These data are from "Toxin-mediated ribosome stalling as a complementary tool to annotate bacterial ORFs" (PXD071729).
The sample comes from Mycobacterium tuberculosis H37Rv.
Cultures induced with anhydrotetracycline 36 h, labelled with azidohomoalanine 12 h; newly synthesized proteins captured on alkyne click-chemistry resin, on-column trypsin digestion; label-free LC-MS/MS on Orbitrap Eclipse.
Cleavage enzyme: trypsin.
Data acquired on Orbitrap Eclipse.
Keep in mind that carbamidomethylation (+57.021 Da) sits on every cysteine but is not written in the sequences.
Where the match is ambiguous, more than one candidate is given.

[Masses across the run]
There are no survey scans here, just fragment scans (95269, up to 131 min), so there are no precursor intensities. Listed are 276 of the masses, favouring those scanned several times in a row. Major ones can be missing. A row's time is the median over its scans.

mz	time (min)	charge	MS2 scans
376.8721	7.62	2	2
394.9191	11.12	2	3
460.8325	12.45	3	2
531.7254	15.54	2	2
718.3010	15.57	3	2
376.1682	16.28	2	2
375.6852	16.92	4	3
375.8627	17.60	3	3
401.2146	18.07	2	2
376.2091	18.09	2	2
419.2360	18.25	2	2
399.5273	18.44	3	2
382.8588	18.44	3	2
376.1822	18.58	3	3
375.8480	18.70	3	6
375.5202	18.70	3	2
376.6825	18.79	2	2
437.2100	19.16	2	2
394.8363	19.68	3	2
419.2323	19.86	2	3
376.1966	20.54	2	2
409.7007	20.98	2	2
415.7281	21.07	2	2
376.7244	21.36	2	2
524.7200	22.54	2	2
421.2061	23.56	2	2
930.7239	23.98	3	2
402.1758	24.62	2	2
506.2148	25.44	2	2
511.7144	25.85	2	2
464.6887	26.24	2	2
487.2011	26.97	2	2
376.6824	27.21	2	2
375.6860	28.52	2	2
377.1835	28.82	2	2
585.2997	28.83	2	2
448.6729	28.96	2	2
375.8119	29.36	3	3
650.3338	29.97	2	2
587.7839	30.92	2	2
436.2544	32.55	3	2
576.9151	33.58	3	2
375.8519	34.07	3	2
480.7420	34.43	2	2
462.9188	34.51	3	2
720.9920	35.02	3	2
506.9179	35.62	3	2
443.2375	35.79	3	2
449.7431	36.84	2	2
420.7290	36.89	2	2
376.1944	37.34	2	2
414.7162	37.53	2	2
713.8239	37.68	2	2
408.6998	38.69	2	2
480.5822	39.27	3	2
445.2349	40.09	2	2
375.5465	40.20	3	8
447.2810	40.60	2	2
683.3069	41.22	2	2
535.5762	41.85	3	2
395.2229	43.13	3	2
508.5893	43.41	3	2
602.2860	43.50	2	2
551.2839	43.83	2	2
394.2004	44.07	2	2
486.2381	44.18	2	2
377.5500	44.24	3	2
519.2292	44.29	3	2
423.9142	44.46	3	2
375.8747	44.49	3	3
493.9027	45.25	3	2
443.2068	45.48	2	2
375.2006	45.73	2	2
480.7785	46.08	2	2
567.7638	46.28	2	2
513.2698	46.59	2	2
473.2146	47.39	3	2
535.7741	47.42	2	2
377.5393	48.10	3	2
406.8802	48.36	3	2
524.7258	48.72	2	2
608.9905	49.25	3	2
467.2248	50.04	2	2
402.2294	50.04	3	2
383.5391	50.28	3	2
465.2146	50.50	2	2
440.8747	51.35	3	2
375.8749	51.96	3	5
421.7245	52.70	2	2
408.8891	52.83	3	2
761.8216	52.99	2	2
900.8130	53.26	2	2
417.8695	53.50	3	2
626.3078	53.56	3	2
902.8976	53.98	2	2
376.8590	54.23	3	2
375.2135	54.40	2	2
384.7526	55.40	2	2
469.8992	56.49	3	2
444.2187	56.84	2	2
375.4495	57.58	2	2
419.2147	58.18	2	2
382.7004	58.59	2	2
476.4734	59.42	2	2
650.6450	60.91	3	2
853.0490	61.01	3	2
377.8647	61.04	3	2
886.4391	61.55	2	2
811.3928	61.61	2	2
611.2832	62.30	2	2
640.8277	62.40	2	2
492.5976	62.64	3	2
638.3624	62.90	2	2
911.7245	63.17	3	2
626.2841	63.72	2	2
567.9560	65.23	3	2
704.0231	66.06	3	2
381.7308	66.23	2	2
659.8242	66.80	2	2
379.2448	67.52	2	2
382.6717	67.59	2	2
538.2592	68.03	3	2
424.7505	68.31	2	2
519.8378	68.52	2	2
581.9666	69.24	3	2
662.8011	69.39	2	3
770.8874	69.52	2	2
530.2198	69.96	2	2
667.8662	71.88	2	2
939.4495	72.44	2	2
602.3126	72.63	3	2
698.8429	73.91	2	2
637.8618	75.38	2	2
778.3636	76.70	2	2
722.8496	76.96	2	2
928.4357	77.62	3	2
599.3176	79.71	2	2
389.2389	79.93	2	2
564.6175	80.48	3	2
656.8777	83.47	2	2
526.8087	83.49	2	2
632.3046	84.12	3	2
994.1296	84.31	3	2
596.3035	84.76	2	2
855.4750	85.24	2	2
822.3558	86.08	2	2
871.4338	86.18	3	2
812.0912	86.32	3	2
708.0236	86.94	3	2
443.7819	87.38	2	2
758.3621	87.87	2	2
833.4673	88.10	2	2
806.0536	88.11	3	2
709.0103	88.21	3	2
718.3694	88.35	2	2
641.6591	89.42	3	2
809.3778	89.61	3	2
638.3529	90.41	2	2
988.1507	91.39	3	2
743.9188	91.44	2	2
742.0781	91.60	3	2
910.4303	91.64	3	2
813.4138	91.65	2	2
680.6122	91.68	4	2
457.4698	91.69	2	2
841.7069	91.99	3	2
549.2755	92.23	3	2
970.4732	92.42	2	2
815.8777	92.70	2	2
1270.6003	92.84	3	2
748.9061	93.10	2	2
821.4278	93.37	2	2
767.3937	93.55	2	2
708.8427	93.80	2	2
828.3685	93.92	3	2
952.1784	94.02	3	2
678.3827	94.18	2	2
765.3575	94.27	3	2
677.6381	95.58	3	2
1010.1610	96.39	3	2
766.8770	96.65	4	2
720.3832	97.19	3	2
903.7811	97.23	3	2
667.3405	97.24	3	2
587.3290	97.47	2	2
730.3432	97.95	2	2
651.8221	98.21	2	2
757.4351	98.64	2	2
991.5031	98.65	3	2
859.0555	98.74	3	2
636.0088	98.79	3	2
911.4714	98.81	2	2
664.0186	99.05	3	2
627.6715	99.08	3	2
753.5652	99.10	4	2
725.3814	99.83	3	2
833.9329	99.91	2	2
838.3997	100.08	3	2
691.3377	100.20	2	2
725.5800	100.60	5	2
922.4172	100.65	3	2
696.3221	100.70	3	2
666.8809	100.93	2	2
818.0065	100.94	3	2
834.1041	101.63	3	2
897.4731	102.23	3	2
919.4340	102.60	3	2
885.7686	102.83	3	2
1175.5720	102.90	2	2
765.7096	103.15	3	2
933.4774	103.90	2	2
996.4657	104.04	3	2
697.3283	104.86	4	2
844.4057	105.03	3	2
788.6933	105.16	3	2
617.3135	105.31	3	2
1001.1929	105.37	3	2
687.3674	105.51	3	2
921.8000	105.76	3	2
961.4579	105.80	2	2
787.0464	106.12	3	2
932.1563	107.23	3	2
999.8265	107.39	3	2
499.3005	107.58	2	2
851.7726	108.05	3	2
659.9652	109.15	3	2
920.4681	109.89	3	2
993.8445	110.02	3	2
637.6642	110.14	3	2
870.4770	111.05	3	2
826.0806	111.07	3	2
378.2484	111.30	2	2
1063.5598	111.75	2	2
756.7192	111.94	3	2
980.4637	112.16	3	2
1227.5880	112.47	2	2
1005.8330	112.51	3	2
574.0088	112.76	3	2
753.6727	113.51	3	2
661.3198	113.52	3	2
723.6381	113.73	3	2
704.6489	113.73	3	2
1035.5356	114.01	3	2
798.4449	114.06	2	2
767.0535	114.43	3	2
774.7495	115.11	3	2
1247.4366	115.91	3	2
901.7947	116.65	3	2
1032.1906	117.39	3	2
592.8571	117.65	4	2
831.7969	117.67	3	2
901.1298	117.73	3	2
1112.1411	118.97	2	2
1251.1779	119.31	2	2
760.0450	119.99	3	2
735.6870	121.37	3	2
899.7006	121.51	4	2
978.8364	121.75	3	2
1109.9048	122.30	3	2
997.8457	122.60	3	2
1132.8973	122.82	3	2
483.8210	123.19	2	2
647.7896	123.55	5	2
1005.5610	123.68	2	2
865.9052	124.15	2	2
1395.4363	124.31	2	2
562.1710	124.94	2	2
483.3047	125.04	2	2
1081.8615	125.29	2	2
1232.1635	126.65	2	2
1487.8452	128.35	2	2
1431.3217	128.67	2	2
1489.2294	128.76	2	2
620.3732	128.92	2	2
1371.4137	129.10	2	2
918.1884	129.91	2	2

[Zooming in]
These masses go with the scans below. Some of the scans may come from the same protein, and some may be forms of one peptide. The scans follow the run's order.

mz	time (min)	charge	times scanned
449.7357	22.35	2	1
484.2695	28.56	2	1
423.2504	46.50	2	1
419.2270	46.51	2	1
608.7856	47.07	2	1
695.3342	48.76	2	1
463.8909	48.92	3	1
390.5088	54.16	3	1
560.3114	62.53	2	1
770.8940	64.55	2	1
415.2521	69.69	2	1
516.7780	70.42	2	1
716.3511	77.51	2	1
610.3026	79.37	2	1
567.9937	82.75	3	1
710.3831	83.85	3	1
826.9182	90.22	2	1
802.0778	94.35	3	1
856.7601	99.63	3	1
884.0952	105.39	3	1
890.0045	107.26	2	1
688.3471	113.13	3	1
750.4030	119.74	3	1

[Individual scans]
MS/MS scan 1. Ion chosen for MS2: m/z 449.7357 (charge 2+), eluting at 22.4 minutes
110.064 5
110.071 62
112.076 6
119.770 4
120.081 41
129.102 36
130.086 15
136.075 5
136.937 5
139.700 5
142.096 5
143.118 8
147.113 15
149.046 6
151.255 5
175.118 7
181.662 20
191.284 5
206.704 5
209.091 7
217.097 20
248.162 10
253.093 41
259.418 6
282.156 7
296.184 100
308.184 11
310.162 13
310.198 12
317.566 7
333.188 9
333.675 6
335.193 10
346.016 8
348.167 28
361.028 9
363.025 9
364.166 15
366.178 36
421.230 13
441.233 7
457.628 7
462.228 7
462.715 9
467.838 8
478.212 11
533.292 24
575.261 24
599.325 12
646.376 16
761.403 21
Putative peptide: HDLPTSTK, very high
Source protein: Conserved hypothetical membrane protein (Rv1565c, O06625)
Assigned peaks: {"110.07": "immonium H", "129.10": "y1-18", "130.09": "y1-17", "147.11": "y1", "248.16": "y2", "253.09": "b2", "335.19": "y3", "348.17": "b3-18", "366.18": "b3", "533.29": "y5", "646.38": "y6", "761.40": "y7"}

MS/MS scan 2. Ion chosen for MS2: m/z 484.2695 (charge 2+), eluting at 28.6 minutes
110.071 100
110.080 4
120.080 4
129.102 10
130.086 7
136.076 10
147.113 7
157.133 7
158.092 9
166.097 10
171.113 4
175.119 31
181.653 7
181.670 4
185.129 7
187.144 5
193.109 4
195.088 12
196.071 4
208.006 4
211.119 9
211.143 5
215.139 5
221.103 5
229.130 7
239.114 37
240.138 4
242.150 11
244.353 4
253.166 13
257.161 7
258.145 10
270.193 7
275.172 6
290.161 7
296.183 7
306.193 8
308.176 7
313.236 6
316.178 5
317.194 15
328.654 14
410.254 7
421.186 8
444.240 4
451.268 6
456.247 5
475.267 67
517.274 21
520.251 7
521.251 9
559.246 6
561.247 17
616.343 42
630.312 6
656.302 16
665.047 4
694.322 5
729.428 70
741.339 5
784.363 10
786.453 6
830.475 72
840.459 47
Putative peptide: HTIVAEAAR, very high
Source protein: Possible methyltransferase (Methylase) (Rv2622, I6XES4)
Assigned peaks: {"110.07": "immonium H", "158.09": "y1-17", "171.11": "internal VA", "175.12": "y1", "187.14": "internal TI-28", "211.12": "a2", "215.14": "internal TI", "221.10": "b2-18", "229.13": "y2-17", "239.11": "b2", "317.19": "y3", "451.27": "b4", "475.27": "parent-18^2", "517.27": "y5", "616.34": "y6", "729.43": "y7", "830.48": "y8"}
Probable co-eluting peptide: LAGAPPGDDR/2 at m/z 484.74, with b2 185.13, b3 242.15, y5 559.25, y6 656.30, y8 784.36

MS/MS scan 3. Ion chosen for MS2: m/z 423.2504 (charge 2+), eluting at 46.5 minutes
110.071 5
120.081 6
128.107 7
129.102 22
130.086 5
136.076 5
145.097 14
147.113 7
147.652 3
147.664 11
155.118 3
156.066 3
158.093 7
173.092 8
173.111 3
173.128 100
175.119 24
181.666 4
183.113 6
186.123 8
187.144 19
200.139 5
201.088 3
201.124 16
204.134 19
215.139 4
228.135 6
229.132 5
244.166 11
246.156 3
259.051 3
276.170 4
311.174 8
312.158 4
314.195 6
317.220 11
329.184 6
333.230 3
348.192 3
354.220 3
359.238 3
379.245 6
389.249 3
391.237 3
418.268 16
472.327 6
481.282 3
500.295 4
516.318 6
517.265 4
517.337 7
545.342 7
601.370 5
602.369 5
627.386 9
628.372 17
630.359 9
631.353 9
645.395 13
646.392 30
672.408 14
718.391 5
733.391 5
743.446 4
Putative peptide: TAAEILAR with an M+1 precursor, very high
Source protein: Possible methyltransferase (Methylase) (Rv2622, I6XES4)
Assigned peaks: {"145.10": "a2", "158.09": "y1-17", "173.09": "b2", "175.12": "y1", "229.13": "y2-17", "246.16": "y2", "359.24": "y3", "472.33": "y4", "601.37": "y5", "602.37": "y5 M+1", "672.41": "y6", "743.45": "y7"}

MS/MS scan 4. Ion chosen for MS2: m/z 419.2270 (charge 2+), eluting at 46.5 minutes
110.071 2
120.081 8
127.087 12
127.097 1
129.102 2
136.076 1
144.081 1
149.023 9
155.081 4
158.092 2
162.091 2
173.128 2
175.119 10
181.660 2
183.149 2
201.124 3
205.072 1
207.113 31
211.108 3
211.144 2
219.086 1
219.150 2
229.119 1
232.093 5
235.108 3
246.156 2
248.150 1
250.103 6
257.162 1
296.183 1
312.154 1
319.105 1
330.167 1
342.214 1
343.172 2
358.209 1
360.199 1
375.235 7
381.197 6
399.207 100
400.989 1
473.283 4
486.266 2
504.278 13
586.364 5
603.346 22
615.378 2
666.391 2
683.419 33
Putative peptide: SFVETVR, very high
Source protein: Probable dehydrogenase/reductase (Rv0303, O07230)
Assigned peaks: {"120.08": "immonium F", "158.09": "y1-17", "175.12": "y1", "207.11": "a2", "235.11": "b2", "257.16": "y2-17", "312.15": "internal VET-18", "330.17": "internal VET", "358.21": "y3-17", "375.24": "y3", "486.27": "y4-18", "504.28": "y4", "603.35": "y5"}

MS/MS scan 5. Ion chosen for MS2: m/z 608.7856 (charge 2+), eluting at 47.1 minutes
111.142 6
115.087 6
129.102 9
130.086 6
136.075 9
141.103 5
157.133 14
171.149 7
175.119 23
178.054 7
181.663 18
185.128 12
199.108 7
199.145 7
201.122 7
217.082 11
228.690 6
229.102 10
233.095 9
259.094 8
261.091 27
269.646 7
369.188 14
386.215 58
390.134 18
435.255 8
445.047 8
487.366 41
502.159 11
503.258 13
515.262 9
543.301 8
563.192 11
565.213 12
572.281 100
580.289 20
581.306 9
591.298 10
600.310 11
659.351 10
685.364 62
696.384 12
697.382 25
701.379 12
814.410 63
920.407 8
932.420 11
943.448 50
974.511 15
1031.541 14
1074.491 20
Putative peptide: AAMEELGEPNR, very high
Source protein: Probable dehydrogenase/reductase (Rv0303, O07230)
Assigned peaks: {"115.09": "a2", "175.12": "y1", "233.10": "internal ME-28", "259.09": "internal EE", "261.09": "internal ME", "369.19": "y3-17", "386.22": "y3", "390.13": "internal MEE", "515.26": "y4", "572.28": "y5", "685.36": "y6", "814.41": "y7", "943.45": "y8", "1074.49": "y9"}

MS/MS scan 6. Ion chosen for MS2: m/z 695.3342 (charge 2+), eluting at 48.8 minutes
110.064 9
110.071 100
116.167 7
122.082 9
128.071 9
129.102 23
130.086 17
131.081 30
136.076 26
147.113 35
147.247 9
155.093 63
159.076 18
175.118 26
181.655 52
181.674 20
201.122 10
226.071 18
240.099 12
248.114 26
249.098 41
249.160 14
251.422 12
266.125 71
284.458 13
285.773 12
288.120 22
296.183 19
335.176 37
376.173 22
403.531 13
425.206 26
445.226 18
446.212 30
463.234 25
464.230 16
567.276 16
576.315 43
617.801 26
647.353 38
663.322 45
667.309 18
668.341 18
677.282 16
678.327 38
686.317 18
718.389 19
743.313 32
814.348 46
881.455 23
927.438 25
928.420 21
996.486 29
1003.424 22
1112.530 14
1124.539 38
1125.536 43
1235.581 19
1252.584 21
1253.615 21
Putative peptide: HQQDYAALQGMK, very high
Source protein: Aspartate aminotransferase (Rv3722c, O69689)
Assigned peaks: {"110.07": "immonium H", "129.10": "y1-18", "130.09": "y1-17", "136.08": "immonium Y", "147.11": "y1", "248.11": "b2-18", "249.10": "b2-17", "266.13": "b2", "335.18": "y3", "376.17": "b3-18", "445.23": "y4-18", "446.21": "y4-17", "463.23": "y4", "576.32": "y5", "617.80": "y11-18^2", "647.35": "y6", "686.32": "parent-18^2", "718.39": "y7", "743.31": "b6", "814.35": "b7", "881.46": "y8", "927.44": "b8", "996.49": "y9", "1112.53": "b10", "1124.54": "y10", "1125.54": "y10 M+1", "1235.58": "y11-17", "1252.58": "y11"}

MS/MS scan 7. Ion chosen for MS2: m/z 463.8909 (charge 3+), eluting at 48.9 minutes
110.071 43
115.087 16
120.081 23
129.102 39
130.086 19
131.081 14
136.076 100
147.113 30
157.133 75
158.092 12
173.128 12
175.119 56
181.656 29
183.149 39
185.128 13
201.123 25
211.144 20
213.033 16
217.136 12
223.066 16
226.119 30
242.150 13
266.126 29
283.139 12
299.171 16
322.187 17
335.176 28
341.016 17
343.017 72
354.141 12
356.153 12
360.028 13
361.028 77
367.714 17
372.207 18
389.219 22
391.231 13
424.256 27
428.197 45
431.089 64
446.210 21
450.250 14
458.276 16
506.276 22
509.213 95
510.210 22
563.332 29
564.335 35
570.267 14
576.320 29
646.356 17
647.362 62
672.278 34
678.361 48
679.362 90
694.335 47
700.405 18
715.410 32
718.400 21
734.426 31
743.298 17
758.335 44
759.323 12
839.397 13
The same neutral mass as scan 6, in a different charge state and at about the same time. Shared peaks include that scan's b2, y1, y3, y5, y6 and y7.
Putative peptide: HQQDYAALQGMK, very high
Source protein: Aspartate aminotransferase (Rv3722c, O69689)
Assigned peaks: {"110.07": "immonium H", "129.10": "y1-18", "130.09": "y1-17", "136.08": "immonium Y", "147.11": "y1", "266.13": "b2", "299.17": "internal LQG", "335.18": "y3", "446.21": "y4-17", "509.21": "b4", "576.32": "y5", "647.36": "y6", "672.28": "b5", "718.40": "y7"}

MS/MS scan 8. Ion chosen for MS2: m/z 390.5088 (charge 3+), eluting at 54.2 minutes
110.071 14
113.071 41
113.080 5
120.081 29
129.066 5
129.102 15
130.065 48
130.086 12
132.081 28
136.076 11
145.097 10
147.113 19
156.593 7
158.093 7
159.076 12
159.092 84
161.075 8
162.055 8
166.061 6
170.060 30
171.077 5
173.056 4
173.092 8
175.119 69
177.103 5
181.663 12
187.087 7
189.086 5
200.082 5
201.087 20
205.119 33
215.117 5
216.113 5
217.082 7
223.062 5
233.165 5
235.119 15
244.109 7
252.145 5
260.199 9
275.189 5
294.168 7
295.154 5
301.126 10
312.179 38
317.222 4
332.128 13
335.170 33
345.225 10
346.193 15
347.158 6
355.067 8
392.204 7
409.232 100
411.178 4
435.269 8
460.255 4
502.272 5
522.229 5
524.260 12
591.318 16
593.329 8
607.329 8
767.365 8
Putative peptide: WTDGWDPHR, very high
Source protein: N5-carboxyaminoimidazole ribonucleotide synthase (purK, P9WHL9)
Assigned peaks: {"110.07": "immonium H", "156.59": "y2^2", "158.09": "y1-17", "159.09": "immonium W", "175.12": "y1", "205.12": "y3^2", "294.17": "y2-18", "295.15": "y2-17", "312.18": "y2", "347.16": "y5-17^2", "392.20": "y3-17", "409.23": "y3", "524.26": "y4", "767.37": "y6"}

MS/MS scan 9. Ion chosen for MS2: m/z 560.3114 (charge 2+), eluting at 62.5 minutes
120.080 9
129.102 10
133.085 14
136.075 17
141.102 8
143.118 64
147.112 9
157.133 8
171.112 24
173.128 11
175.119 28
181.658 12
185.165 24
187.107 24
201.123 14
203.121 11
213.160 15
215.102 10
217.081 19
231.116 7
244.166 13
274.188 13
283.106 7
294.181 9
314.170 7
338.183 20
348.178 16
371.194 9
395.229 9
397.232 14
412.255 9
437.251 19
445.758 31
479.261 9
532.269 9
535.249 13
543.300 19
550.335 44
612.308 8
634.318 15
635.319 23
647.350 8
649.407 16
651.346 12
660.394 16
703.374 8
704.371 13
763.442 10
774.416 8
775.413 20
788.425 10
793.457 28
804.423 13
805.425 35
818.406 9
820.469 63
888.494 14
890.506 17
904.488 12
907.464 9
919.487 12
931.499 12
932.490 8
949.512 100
Putative peptide: AVEGNVLVYR, very high
Source protein: Conserved hypothetical membrane protein (Rv1565c, O06625)
Assigned peaks: {"136.08": "immonium Y", "143.12": "a2", "171.11": "b2", "175.12": "y1", "338.18": "y2", "437.25": "y3", "550.34": "y4", "649.41": "y5", "763.44": "y6", "820.47": "y7", "931.50": "y8-18", "932.49": "y8-17", "949.51": "y8"}
Probable co-eluting peptide: DVVGIVSGSER/2 at m/z 559.30, with b2 215.10, b3 314.17, b4 371.19, y5 535.25, y6 634.32, y8 804.42

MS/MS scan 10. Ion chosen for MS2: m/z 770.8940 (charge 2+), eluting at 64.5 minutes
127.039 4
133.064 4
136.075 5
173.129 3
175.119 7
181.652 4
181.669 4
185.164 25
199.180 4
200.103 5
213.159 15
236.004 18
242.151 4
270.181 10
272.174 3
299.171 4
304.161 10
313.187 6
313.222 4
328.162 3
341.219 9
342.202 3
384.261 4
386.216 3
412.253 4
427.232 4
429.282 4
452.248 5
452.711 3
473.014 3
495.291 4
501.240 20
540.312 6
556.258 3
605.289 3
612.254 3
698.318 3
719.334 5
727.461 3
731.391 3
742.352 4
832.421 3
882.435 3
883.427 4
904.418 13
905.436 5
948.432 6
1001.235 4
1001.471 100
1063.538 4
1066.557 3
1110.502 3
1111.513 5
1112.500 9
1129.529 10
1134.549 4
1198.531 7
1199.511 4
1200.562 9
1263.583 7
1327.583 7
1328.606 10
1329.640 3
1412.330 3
Putative peptide: VLGAAQPPAMSVDER, very high
Source protein: N5-carboxyaminoimidazole ribonucleotide synthase (purK, P9WHL9)
Assigned peaks: {"175.12": "y1", "185.16": "a2", "200.10": "internal AQ", "213.16": "b2", "242.15": "internal LGA", "270.18": "b3", "304.16": "y2", "313.19": "internal LGAA", "313.22": "a4", "328.16": "internal GAAQ", "341.22": "b4", "384.26": "a5", "412.25": "b5", "452.71": "y8^2", "501.24": "y9^2", "540.31": "b6", "556.26": "y10-18^2", "605.29": "y5", "904.42": "y8", "1001.47": "y9", "1111.51": "y10-18", "1112.50": "y10-17", "1129.53": "y10", "1200.56": "y11"}

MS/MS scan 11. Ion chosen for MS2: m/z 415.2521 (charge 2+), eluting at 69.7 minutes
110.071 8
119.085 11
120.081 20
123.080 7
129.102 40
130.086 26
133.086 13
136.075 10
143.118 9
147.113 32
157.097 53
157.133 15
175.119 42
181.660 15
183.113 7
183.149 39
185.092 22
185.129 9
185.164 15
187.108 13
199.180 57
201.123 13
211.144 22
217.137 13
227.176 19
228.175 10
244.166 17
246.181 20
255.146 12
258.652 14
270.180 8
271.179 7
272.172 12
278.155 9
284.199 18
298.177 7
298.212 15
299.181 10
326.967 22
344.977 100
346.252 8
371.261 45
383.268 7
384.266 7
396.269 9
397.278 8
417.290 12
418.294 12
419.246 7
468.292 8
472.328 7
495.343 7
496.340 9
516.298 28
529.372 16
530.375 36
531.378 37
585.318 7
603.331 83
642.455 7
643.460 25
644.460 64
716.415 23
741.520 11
Putative peptide: LLSPMLR, very high
Source protein: Probable dehydrogenase/reductase (Rv0303, O07230)
Assigned peaks: {"175.12": "y1", "199.18": "a2", "227.18": "b2", "258.65": "y4^2", "271.18": "y2-17", "298.18": "internal LSP", "419.25": "y3", "516.30": "y4", "585.32": "y5-18", "603.33": "y5", "716.42": "y6"}

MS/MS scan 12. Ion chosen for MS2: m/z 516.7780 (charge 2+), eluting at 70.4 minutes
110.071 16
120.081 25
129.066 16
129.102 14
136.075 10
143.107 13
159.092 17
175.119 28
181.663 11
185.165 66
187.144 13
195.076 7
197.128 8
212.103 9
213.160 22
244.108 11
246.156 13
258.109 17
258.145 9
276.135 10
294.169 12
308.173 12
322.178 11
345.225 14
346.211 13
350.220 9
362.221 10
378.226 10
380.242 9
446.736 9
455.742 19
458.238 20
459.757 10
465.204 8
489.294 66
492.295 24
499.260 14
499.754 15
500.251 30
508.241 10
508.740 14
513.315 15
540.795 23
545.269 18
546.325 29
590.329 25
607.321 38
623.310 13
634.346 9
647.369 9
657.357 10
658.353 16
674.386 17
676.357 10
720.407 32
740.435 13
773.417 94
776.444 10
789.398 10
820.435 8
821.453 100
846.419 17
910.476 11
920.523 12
Putative peptide: NPTLDFVAR, very high
Source protein: Conserved hypothetical membrane protein (Rv1565c, O06625)
Assigned peaks: {"120.08": "immonium F", "175.12": "y1", "195.08": "b2-17", "212.10": "b2", "246.16": "y2", "345.23": "y3", "459.76": "y8^2", "492.30": "y4", "607.32": "y5", "720.41": "y6", "821.45": "y7"}
Probable co-eluting peptide: WGMLSPEGR/2 at m/z 516.75, with b2 244.11, y4 458.24, y5 545.27, y6 658.35, y7 789.40, y8 846.42

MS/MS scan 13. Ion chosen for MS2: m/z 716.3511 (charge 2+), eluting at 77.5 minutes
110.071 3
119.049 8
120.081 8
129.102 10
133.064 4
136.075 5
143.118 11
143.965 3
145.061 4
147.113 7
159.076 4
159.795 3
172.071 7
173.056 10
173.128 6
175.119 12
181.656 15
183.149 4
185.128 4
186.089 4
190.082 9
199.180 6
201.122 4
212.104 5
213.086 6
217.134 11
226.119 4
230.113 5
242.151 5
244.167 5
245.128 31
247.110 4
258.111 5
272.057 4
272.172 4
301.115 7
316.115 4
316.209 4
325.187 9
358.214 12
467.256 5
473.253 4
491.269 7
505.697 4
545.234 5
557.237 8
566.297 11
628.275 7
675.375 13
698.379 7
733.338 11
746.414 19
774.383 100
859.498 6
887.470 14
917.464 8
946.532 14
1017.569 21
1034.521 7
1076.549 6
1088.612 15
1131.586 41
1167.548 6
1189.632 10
Putative peptide: DGQPFIPADCLAK, very high
Source protein: Conserved hypothetical membrane protein (Rv1565c, O06625)
Assigned peaks: {"120.08": "immonium F", "129.10": "y1-18", "145.06": "a2", "147.11": "y1", "173.06": "b2", "201.12": "y2-17", "301.12": "b3", "358.21": "internal PFI", "473.25": "y4-18", "491.27": "y4", "545.23": "b5", "557.24": "internal PADCL", "566.30": "y10^2", "628.28": "internal PADCLA", "774.38": "y7", "887.47": "y8", "1131.59": "y10"}
Probable co-eluting peptide: AGTLAASIAGQTLTR/2 at m/z 715.90, with y1 175.12, b3 230.11, y6 675.38, y7 746.41, y8 859.50, y9 946.53, y10 1017.57, y11 1088.61

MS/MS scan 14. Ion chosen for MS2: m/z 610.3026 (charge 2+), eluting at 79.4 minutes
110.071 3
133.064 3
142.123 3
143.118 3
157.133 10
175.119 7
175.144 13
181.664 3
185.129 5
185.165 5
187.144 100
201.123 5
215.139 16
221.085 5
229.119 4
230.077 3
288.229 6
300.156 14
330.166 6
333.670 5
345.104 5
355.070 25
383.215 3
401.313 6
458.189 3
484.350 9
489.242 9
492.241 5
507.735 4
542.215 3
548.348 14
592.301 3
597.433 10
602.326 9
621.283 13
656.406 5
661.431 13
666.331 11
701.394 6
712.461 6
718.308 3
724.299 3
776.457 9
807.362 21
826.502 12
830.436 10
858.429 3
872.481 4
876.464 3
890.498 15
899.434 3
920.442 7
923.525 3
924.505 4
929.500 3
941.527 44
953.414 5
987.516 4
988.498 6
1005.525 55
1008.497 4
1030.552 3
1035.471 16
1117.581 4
Putative peptide: ALDLWETSER, very high
Source protein: Probable dehydrogenase/reductase (Rv0303, O07230)
Assigned peaks: {"157.13": "a2", "175.12": "y1", "185.13": "b2", "300.16": "b3", "492.24": "y4", "621.28": "y5", "807.36": "y6", "920.44": "y7", "1035.47": "y8"}
Probable co-eluting peptide: LPEYAHSTVEVLNAER/3 at m/z 609.98, with y4 489.24, y5 602.33, y6 701.39, y7 830.44, y8 929.50, y9 1030.55, y10 1117.58

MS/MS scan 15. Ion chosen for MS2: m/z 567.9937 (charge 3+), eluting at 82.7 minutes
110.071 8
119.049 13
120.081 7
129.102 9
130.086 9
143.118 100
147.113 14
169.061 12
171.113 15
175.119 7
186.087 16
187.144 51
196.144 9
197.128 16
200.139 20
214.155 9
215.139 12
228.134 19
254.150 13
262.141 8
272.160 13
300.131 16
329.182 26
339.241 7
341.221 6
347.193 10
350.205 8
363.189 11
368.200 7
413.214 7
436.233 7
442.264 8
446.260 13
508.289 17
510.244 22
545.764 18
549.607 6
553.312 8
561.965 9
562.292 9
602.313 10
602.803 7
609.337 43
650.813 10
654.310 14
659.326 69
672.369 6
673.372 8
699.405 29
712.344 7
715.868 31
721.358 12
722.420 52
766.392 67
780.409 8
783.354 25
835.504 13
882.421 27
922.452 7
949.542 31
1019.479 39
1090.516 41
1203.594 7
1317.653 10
Putative peptide: not identified
A peptide near this m/z would explain some peaks: GITINIAHVEYQTDK/3 at m/z 567.96, with y1 147.11, b2 171.11, y2 262.14, b3 272.16, y3 363.19, y5 654.31, y6 783.35, y7 882.42, y8 1019.48, y9 1090.52, y10 1203.59

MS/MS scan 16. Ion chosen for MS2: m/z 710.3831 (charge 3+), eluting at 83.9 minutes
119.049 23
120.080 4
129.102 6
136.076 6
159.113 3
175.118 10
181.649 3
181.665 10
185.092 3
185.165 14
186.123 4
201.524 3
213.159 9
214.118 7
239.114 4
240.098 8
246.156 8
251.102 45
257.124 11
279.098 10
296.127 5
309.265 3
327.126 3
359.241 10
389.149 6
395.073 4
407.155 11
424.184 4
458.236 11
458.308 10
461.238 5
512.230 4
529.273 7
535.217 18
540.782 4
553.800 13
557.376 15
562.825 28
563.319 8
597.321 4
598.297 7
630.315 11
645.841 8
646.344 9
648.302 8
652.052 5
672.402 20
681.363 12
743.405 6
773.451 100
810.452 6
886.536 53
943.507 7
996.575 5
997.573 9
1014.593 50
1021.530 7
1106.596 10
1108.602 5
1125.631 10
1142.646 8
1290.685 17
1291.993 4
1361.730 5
Putative peptide: LVADGVNVAPSPQALVHAQDK, high
Source protein: N5-carboxyaminoimidazole ribonucleotide synthase (purK, P9WHL9)
Assigned peaks: {"129.10": "y1-18", "185.17": "a2", "213.16": "b2", "461.24": "y4", "553.80": "y10^2", "597.32": "y11^2", "598.30": "y5", "645.84": "y12^2", "646.34": "y12^2 M+1", "681.36": "y13^2", "810.45": "y7", "1106.60": "y10", "1290.69": "y12", "1361.73": "y13"}
Probable co-eluting peptide: DYQQITDVVIAR/2 at m/z 710.88, with y1 175.12, y2 246.16, b2 279.10, y3 359.24, b3 407.16, y4 458.31, b4 535.22, y5 557.38, b5 648.30, y6 672.40, y7 773.45, y8 886.54, y9 1014.59

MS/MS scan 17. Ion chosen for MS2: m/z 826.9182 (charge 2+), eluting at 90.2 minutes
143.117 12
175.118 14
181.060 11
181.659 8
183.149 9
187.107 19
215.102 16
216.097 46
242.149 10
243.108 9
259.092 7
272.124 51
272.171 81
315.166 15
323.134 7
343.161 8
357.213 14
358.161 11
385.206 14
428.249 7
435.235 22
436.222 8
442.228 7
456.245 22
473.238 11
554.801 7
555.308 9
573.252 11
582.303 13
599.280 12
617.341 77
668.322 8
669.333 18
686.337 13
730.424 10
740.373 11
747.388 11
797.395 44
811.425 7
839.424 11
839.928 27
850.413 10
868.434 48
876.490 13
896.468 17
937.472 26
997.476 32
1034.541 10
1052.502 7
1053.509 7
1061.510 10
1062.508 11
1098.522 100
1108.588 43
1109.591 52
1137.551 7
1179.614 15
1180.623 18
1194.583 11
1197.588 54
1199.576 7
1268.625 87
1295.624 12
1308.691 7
Putative peptide: DVGIAVTEAGASFPYR, very high
Source protein: Aspartate aminotransferase (Rv3722c, O69689)
Assigned peaks: {"175.12": "y1", "187.11": "a2", "215.10": "b2", "242.15": "internal GIA", "272.12": "b3", "357.21": "a4", "385.21": "b4", "428.25": "a5", "435.24": "y3", "456.25": "b5", "555.31": "b6", "582.30": "y4", "669.33": "y5", "740.37": "y6", "797.40": "y7", "850.41": "y8-18", "868.43": "y8", "997.48": "y9", "1053.51": "b12-18", "1098.52": "y10", "1197.59": "y11", "1268.63": "y12"}
Probable co-eluting peptide: SQVEEIIGQGQQAPSGHIPFTPR/3 at m/z 826.09, with b2 216.10, y2 272.17, b3 315.17, b5 573.25, y5 617.34, b6 686.34, y6 730.42, y10 1108.59

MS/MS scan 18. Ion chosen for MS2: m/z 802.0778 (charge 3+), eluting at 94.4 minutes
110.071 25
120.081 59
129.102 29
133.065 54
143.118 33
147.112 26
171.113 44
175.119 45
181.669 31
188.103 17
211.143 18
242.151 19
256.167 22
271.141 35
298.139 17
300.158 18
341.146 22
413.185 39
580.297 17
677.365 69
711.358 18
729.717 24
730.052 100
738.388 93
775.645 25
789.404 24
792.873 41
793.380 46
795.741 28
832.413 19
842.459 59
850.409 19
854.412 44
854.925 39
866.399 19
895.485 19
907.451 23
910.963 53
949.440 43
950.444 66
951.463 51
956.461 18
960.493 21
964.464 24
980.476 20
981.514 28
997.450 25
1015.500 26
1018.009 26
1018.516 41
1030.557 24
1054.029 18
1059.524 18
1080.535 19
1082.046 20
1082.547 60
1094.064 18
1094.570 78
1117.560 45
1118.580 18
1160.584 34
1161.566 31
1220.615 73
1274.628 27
Putative peptide: VAAGADVLTFDHEHVPNELLEK, high
Source protein: N5-carboxyaminoimidazole ribonucleotide synthase (purK, P9WHL9)
Assigned peaks: {"110.07": "immonium H", "120.08": "immonium F", "129.10": "y1-18", "143.12": "a2", "147.11": "y1", "171.11": "b2", "242.15": "b3", "271.14": "internal AAGA", "341.15": "internal PNE", "842.46": "y7", "854.41": "y14^2", "910.96": "y15^2", "960.49": "y16^2", "1018.01": "y17^2", "1018.52": "y17^2 M+1", "1082.05": "y19^2", "1117.56": "y20^2"}

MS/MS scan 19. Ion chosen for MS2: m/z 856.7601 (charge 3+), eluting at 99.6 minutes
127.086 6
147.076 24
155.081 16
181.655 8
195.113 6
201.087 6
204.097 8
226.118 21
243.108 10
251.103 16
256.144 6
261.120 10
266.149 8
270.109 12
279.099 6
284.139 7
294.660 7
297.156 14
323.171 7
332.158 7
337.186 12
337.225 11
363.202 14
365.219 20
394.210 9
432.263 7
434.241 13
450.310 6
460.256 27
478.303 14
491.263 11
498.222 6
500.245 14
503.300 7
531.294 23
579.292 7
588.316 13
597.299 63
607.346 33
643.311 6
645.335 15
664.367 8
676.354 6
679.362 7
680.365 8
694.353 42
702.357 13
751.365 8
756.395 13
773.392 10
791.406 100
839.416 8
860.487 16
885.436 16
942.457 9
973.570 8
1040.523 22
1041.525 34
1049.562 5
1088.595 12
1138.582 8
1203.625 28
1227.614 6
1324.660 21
Putative peptide: DYPGPILEGPVLDDPGAAPPPPAAGGGA, very high
Source protein: Pilin (mtp, P9WI87)
Assigned peaks: {"147.08": "y2", "204.10": "y3", "226.12": "internal PGA", "243.11": "y4-18", "251.10": "a2", "261.12": "y4", "266.15": "internal APP", "270.11": "internal DPG", "279.10": "b2", "297.16": "internal PGAA", "332.16": "y5", "337.19": "internal AAPP", "363.20": "internal APPP", "365.22": "internal PGPI", "394.21": "internal PGAAP", "434.24": "internal PPPAA", "460.26": "internal PPPPA", "478.30": "internal PGPIL", "491.26": "internal PGAAPP", "500.25": "y7", "531.29": "internal PPPPAA", "597.30": "y8", "607.35": "internal PGPILE", "643.31": "b6", "694.35": "y9", "756.40": "b7", "791.41": "y10", "885.44": "b8", "942.46": "b9", "1138.58": "b11"}

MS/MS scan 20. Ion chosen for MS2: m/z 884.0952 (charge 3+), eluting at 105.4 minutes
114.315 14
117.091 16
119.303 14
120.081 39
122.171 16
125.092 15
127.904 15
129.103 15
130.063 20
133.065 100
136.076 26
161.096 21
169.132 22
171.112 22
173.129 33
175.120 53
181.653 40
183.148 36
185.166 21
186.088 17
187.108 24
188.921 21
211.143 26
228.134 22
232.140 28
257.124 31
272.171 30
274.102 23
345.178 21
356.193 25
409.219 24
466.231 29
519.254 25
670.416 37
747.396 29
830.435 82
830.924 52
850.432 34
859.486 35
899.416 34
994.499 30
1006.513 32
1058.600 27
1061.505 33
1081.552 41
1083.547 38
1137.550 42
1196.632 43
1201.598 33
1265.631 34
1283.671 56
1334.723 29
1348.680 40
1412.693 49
Putative peptide: unknown

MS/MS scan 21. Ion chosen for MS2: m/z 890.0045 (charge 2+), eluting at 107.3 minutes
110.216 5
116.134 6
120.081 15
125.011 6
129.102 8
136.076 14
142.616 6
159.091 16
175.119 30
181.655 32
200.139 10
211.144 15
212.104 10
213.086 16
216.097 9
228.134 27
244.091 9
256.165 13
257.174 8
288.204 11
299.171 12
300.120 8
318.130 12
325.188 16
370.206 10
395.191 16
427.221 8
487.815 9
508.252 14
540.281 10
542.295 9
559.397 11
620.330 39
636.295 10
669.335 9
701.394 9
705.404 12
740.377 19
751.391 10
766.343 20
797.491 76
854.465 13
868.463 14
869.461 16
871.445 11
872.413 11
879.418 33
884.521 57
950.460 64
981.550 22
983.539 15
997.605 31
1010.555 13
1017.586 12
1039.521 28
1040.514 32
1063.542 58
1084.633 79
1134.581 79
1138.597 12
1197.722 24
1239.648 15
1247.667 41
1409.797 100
Putative peptide: AALNPDLSLSPIAEVIR, very high
Source protein: Conserved hypothetical membrane protein (Rv1565c, O06625)
Assigned peaks: {"175.12": "y1", "256.17": "b3", "288.20": "y2", "299.17": "internal ALN", "325.19": "internal LNP", "370.21": "b4", "705.40": "y13^2", "797.49": "y7", "884.52": "y8", "997.61": "y9", "1084.63": "y10", "1197.72": "y11", "1409.80": "y13"}
Probable co-eluting peptide: TSTNELALAIEEFGER/2 at m/z 890.44, with y4 508.25, y6 766.34, y7 879.42, y8 950.46, y9 1063.54, y10 1134.58, y11 1247.67

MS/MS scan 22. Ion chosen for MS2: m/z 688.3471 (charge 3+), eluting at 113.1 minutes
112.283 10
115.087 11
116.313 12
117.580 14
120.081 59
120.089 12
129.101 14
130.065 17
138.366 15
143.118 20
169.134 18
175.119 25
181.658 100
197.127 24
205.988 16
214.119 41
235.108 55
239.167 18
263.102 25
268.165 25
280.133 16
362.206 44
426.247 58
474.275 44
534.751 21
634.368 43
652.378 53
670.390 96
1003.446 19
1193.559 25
Putative peptide: unassigned

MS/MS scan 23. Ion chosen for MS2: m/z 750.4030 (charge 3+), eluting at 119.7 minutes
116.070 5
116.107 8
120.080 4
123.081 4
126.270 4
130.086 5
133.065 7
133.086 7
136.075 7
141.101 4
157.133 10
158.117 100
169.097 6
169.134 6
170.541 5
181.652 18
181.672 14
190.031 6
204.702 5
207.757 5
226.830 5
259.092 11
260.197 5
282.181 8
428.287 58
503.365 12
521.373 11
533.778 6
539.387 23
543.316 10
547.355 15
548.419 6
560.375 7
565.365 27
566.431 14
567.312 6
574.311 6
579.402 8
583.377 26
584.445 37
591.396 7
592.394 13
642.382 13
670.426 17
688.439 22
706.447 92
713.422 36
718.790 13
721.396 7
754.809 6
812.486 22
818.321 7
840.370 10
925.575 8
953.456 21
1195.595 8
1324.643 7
Putative peptide: LQDGPDVDLIEELVAVDPAIK, very high
Source protein: Aspartate aminotransferase (Rv3722c, O69689)
Assigned peaks: {"130.09": "y1-17", "260.20": "y2", "282.18": "internal PAI", "428.29": "y4", "543.32": "y5", "642.38": "y6", "713.42": "y7", "812.49": "y8", "840.37": "b8", "925.58": "y9", "953.46": "b9", "1195.60": "b11", "1324.64": "b12"}

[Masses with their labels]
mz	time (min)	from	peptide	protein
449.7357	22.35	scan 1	HDLPTSTK	Conserved hypothetical membrane protein (O06625)
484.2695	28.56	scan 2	HTIVAEAAR	Possible methyltransferase (Methylase) (I6XES4)
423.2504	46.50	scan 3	TAAEILAR with an M+1 precursor	Possible methyltransferase (Methylase) (I6XES4)
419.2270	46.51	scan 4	SFVETVR	Probable dehydrogenase/reductase (O07230)
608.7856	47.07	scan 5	AAMEELGEPNR	Probable dehydrogenase/reductase (O07230)
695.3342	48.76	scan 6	HQQDYAALQGMK	Rv3722c
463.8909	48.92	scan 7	HQQDYAALQGMK	Rv3722c
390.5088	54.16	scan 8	WTDGWDPHR	purK
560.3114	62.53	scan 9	AVEGNVLVYR	Conserved hypothetical membrane protein (O06625)
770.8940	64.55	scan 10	VLGAAQPPAMSVDER	purK
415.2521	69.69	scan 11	LLSPMLR	Probable dehydrogenase/reductase (O07230)
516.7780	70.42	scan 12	NPTLDFVAR	Conserved hypothetical membrane protein (O06625)
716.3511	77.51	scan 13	DGQPFIPADCLAK	Conserved hypothetical membrane protein (O06625)
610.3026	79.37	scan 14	ALDLWETSER	Probable dehydrogenase/reductase (O07230)
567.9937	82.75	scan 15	unassigned	-
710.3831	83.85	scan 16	LVADGVNVAPSPQALVHAQDK	purK
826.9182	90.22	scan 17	DVGIAVTEAGASFPYR	Rv3722c
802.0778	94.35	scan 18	VAAGADVLTFDHEHVPNELLEK	purK
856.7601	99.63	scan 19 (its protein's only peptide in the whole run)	DYPGPILEGPVLDDPGAAPPPPAAGGGA	mtp (rests on one peptide)
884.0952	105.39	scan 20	unassigned	-
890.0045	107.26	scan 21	AALNPDLSLSPIAEVIR	Conserved hypothetical membrane protein (O06625)
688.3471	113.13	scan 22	unassigned	-
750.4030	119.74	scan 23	LQDGPDVDLIEELVAVDPAIK	Rv3722c

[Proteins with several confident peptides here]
- Scans 1, 9, 12, 13 and 21: 5 peptides of Conserved hypothetical membrane protein (Rv1565c, O06625). These scans cover residues 78-94, 480-487, 632-644, 663-671 and 692-701 of its 729 residues.
- Scans 2 and 3: 2 peptides of Possible methyltransferase (Methylase) (Rv2622, I6XES4). These scans cover residues 68-75 and 136-144 of its 273 residues.
- Scans 4, 5, 11 and 14: 4 peptides of Probable dehydrogenase/reductase (Rv0303, O07230). These scans cover residues 44-54, 70-76, 231-237 and 287-296 of its 302 residues.
- Scans 6, 7, 17 and 23: 3 peptides of Aspartate aminotransferase (Rv3722c, O69689). These scans cover residues 18-29, 159-179 and 368-383 of its 435 residues.
- Scans 8, 10, 16 and 18: 4 peptides of N5-carboxyaminoimidazole ribonucleotide synthase (purK, P9WHL9). These scans cover residues 75-117, 329-343 and 398-406 of its 429 residues.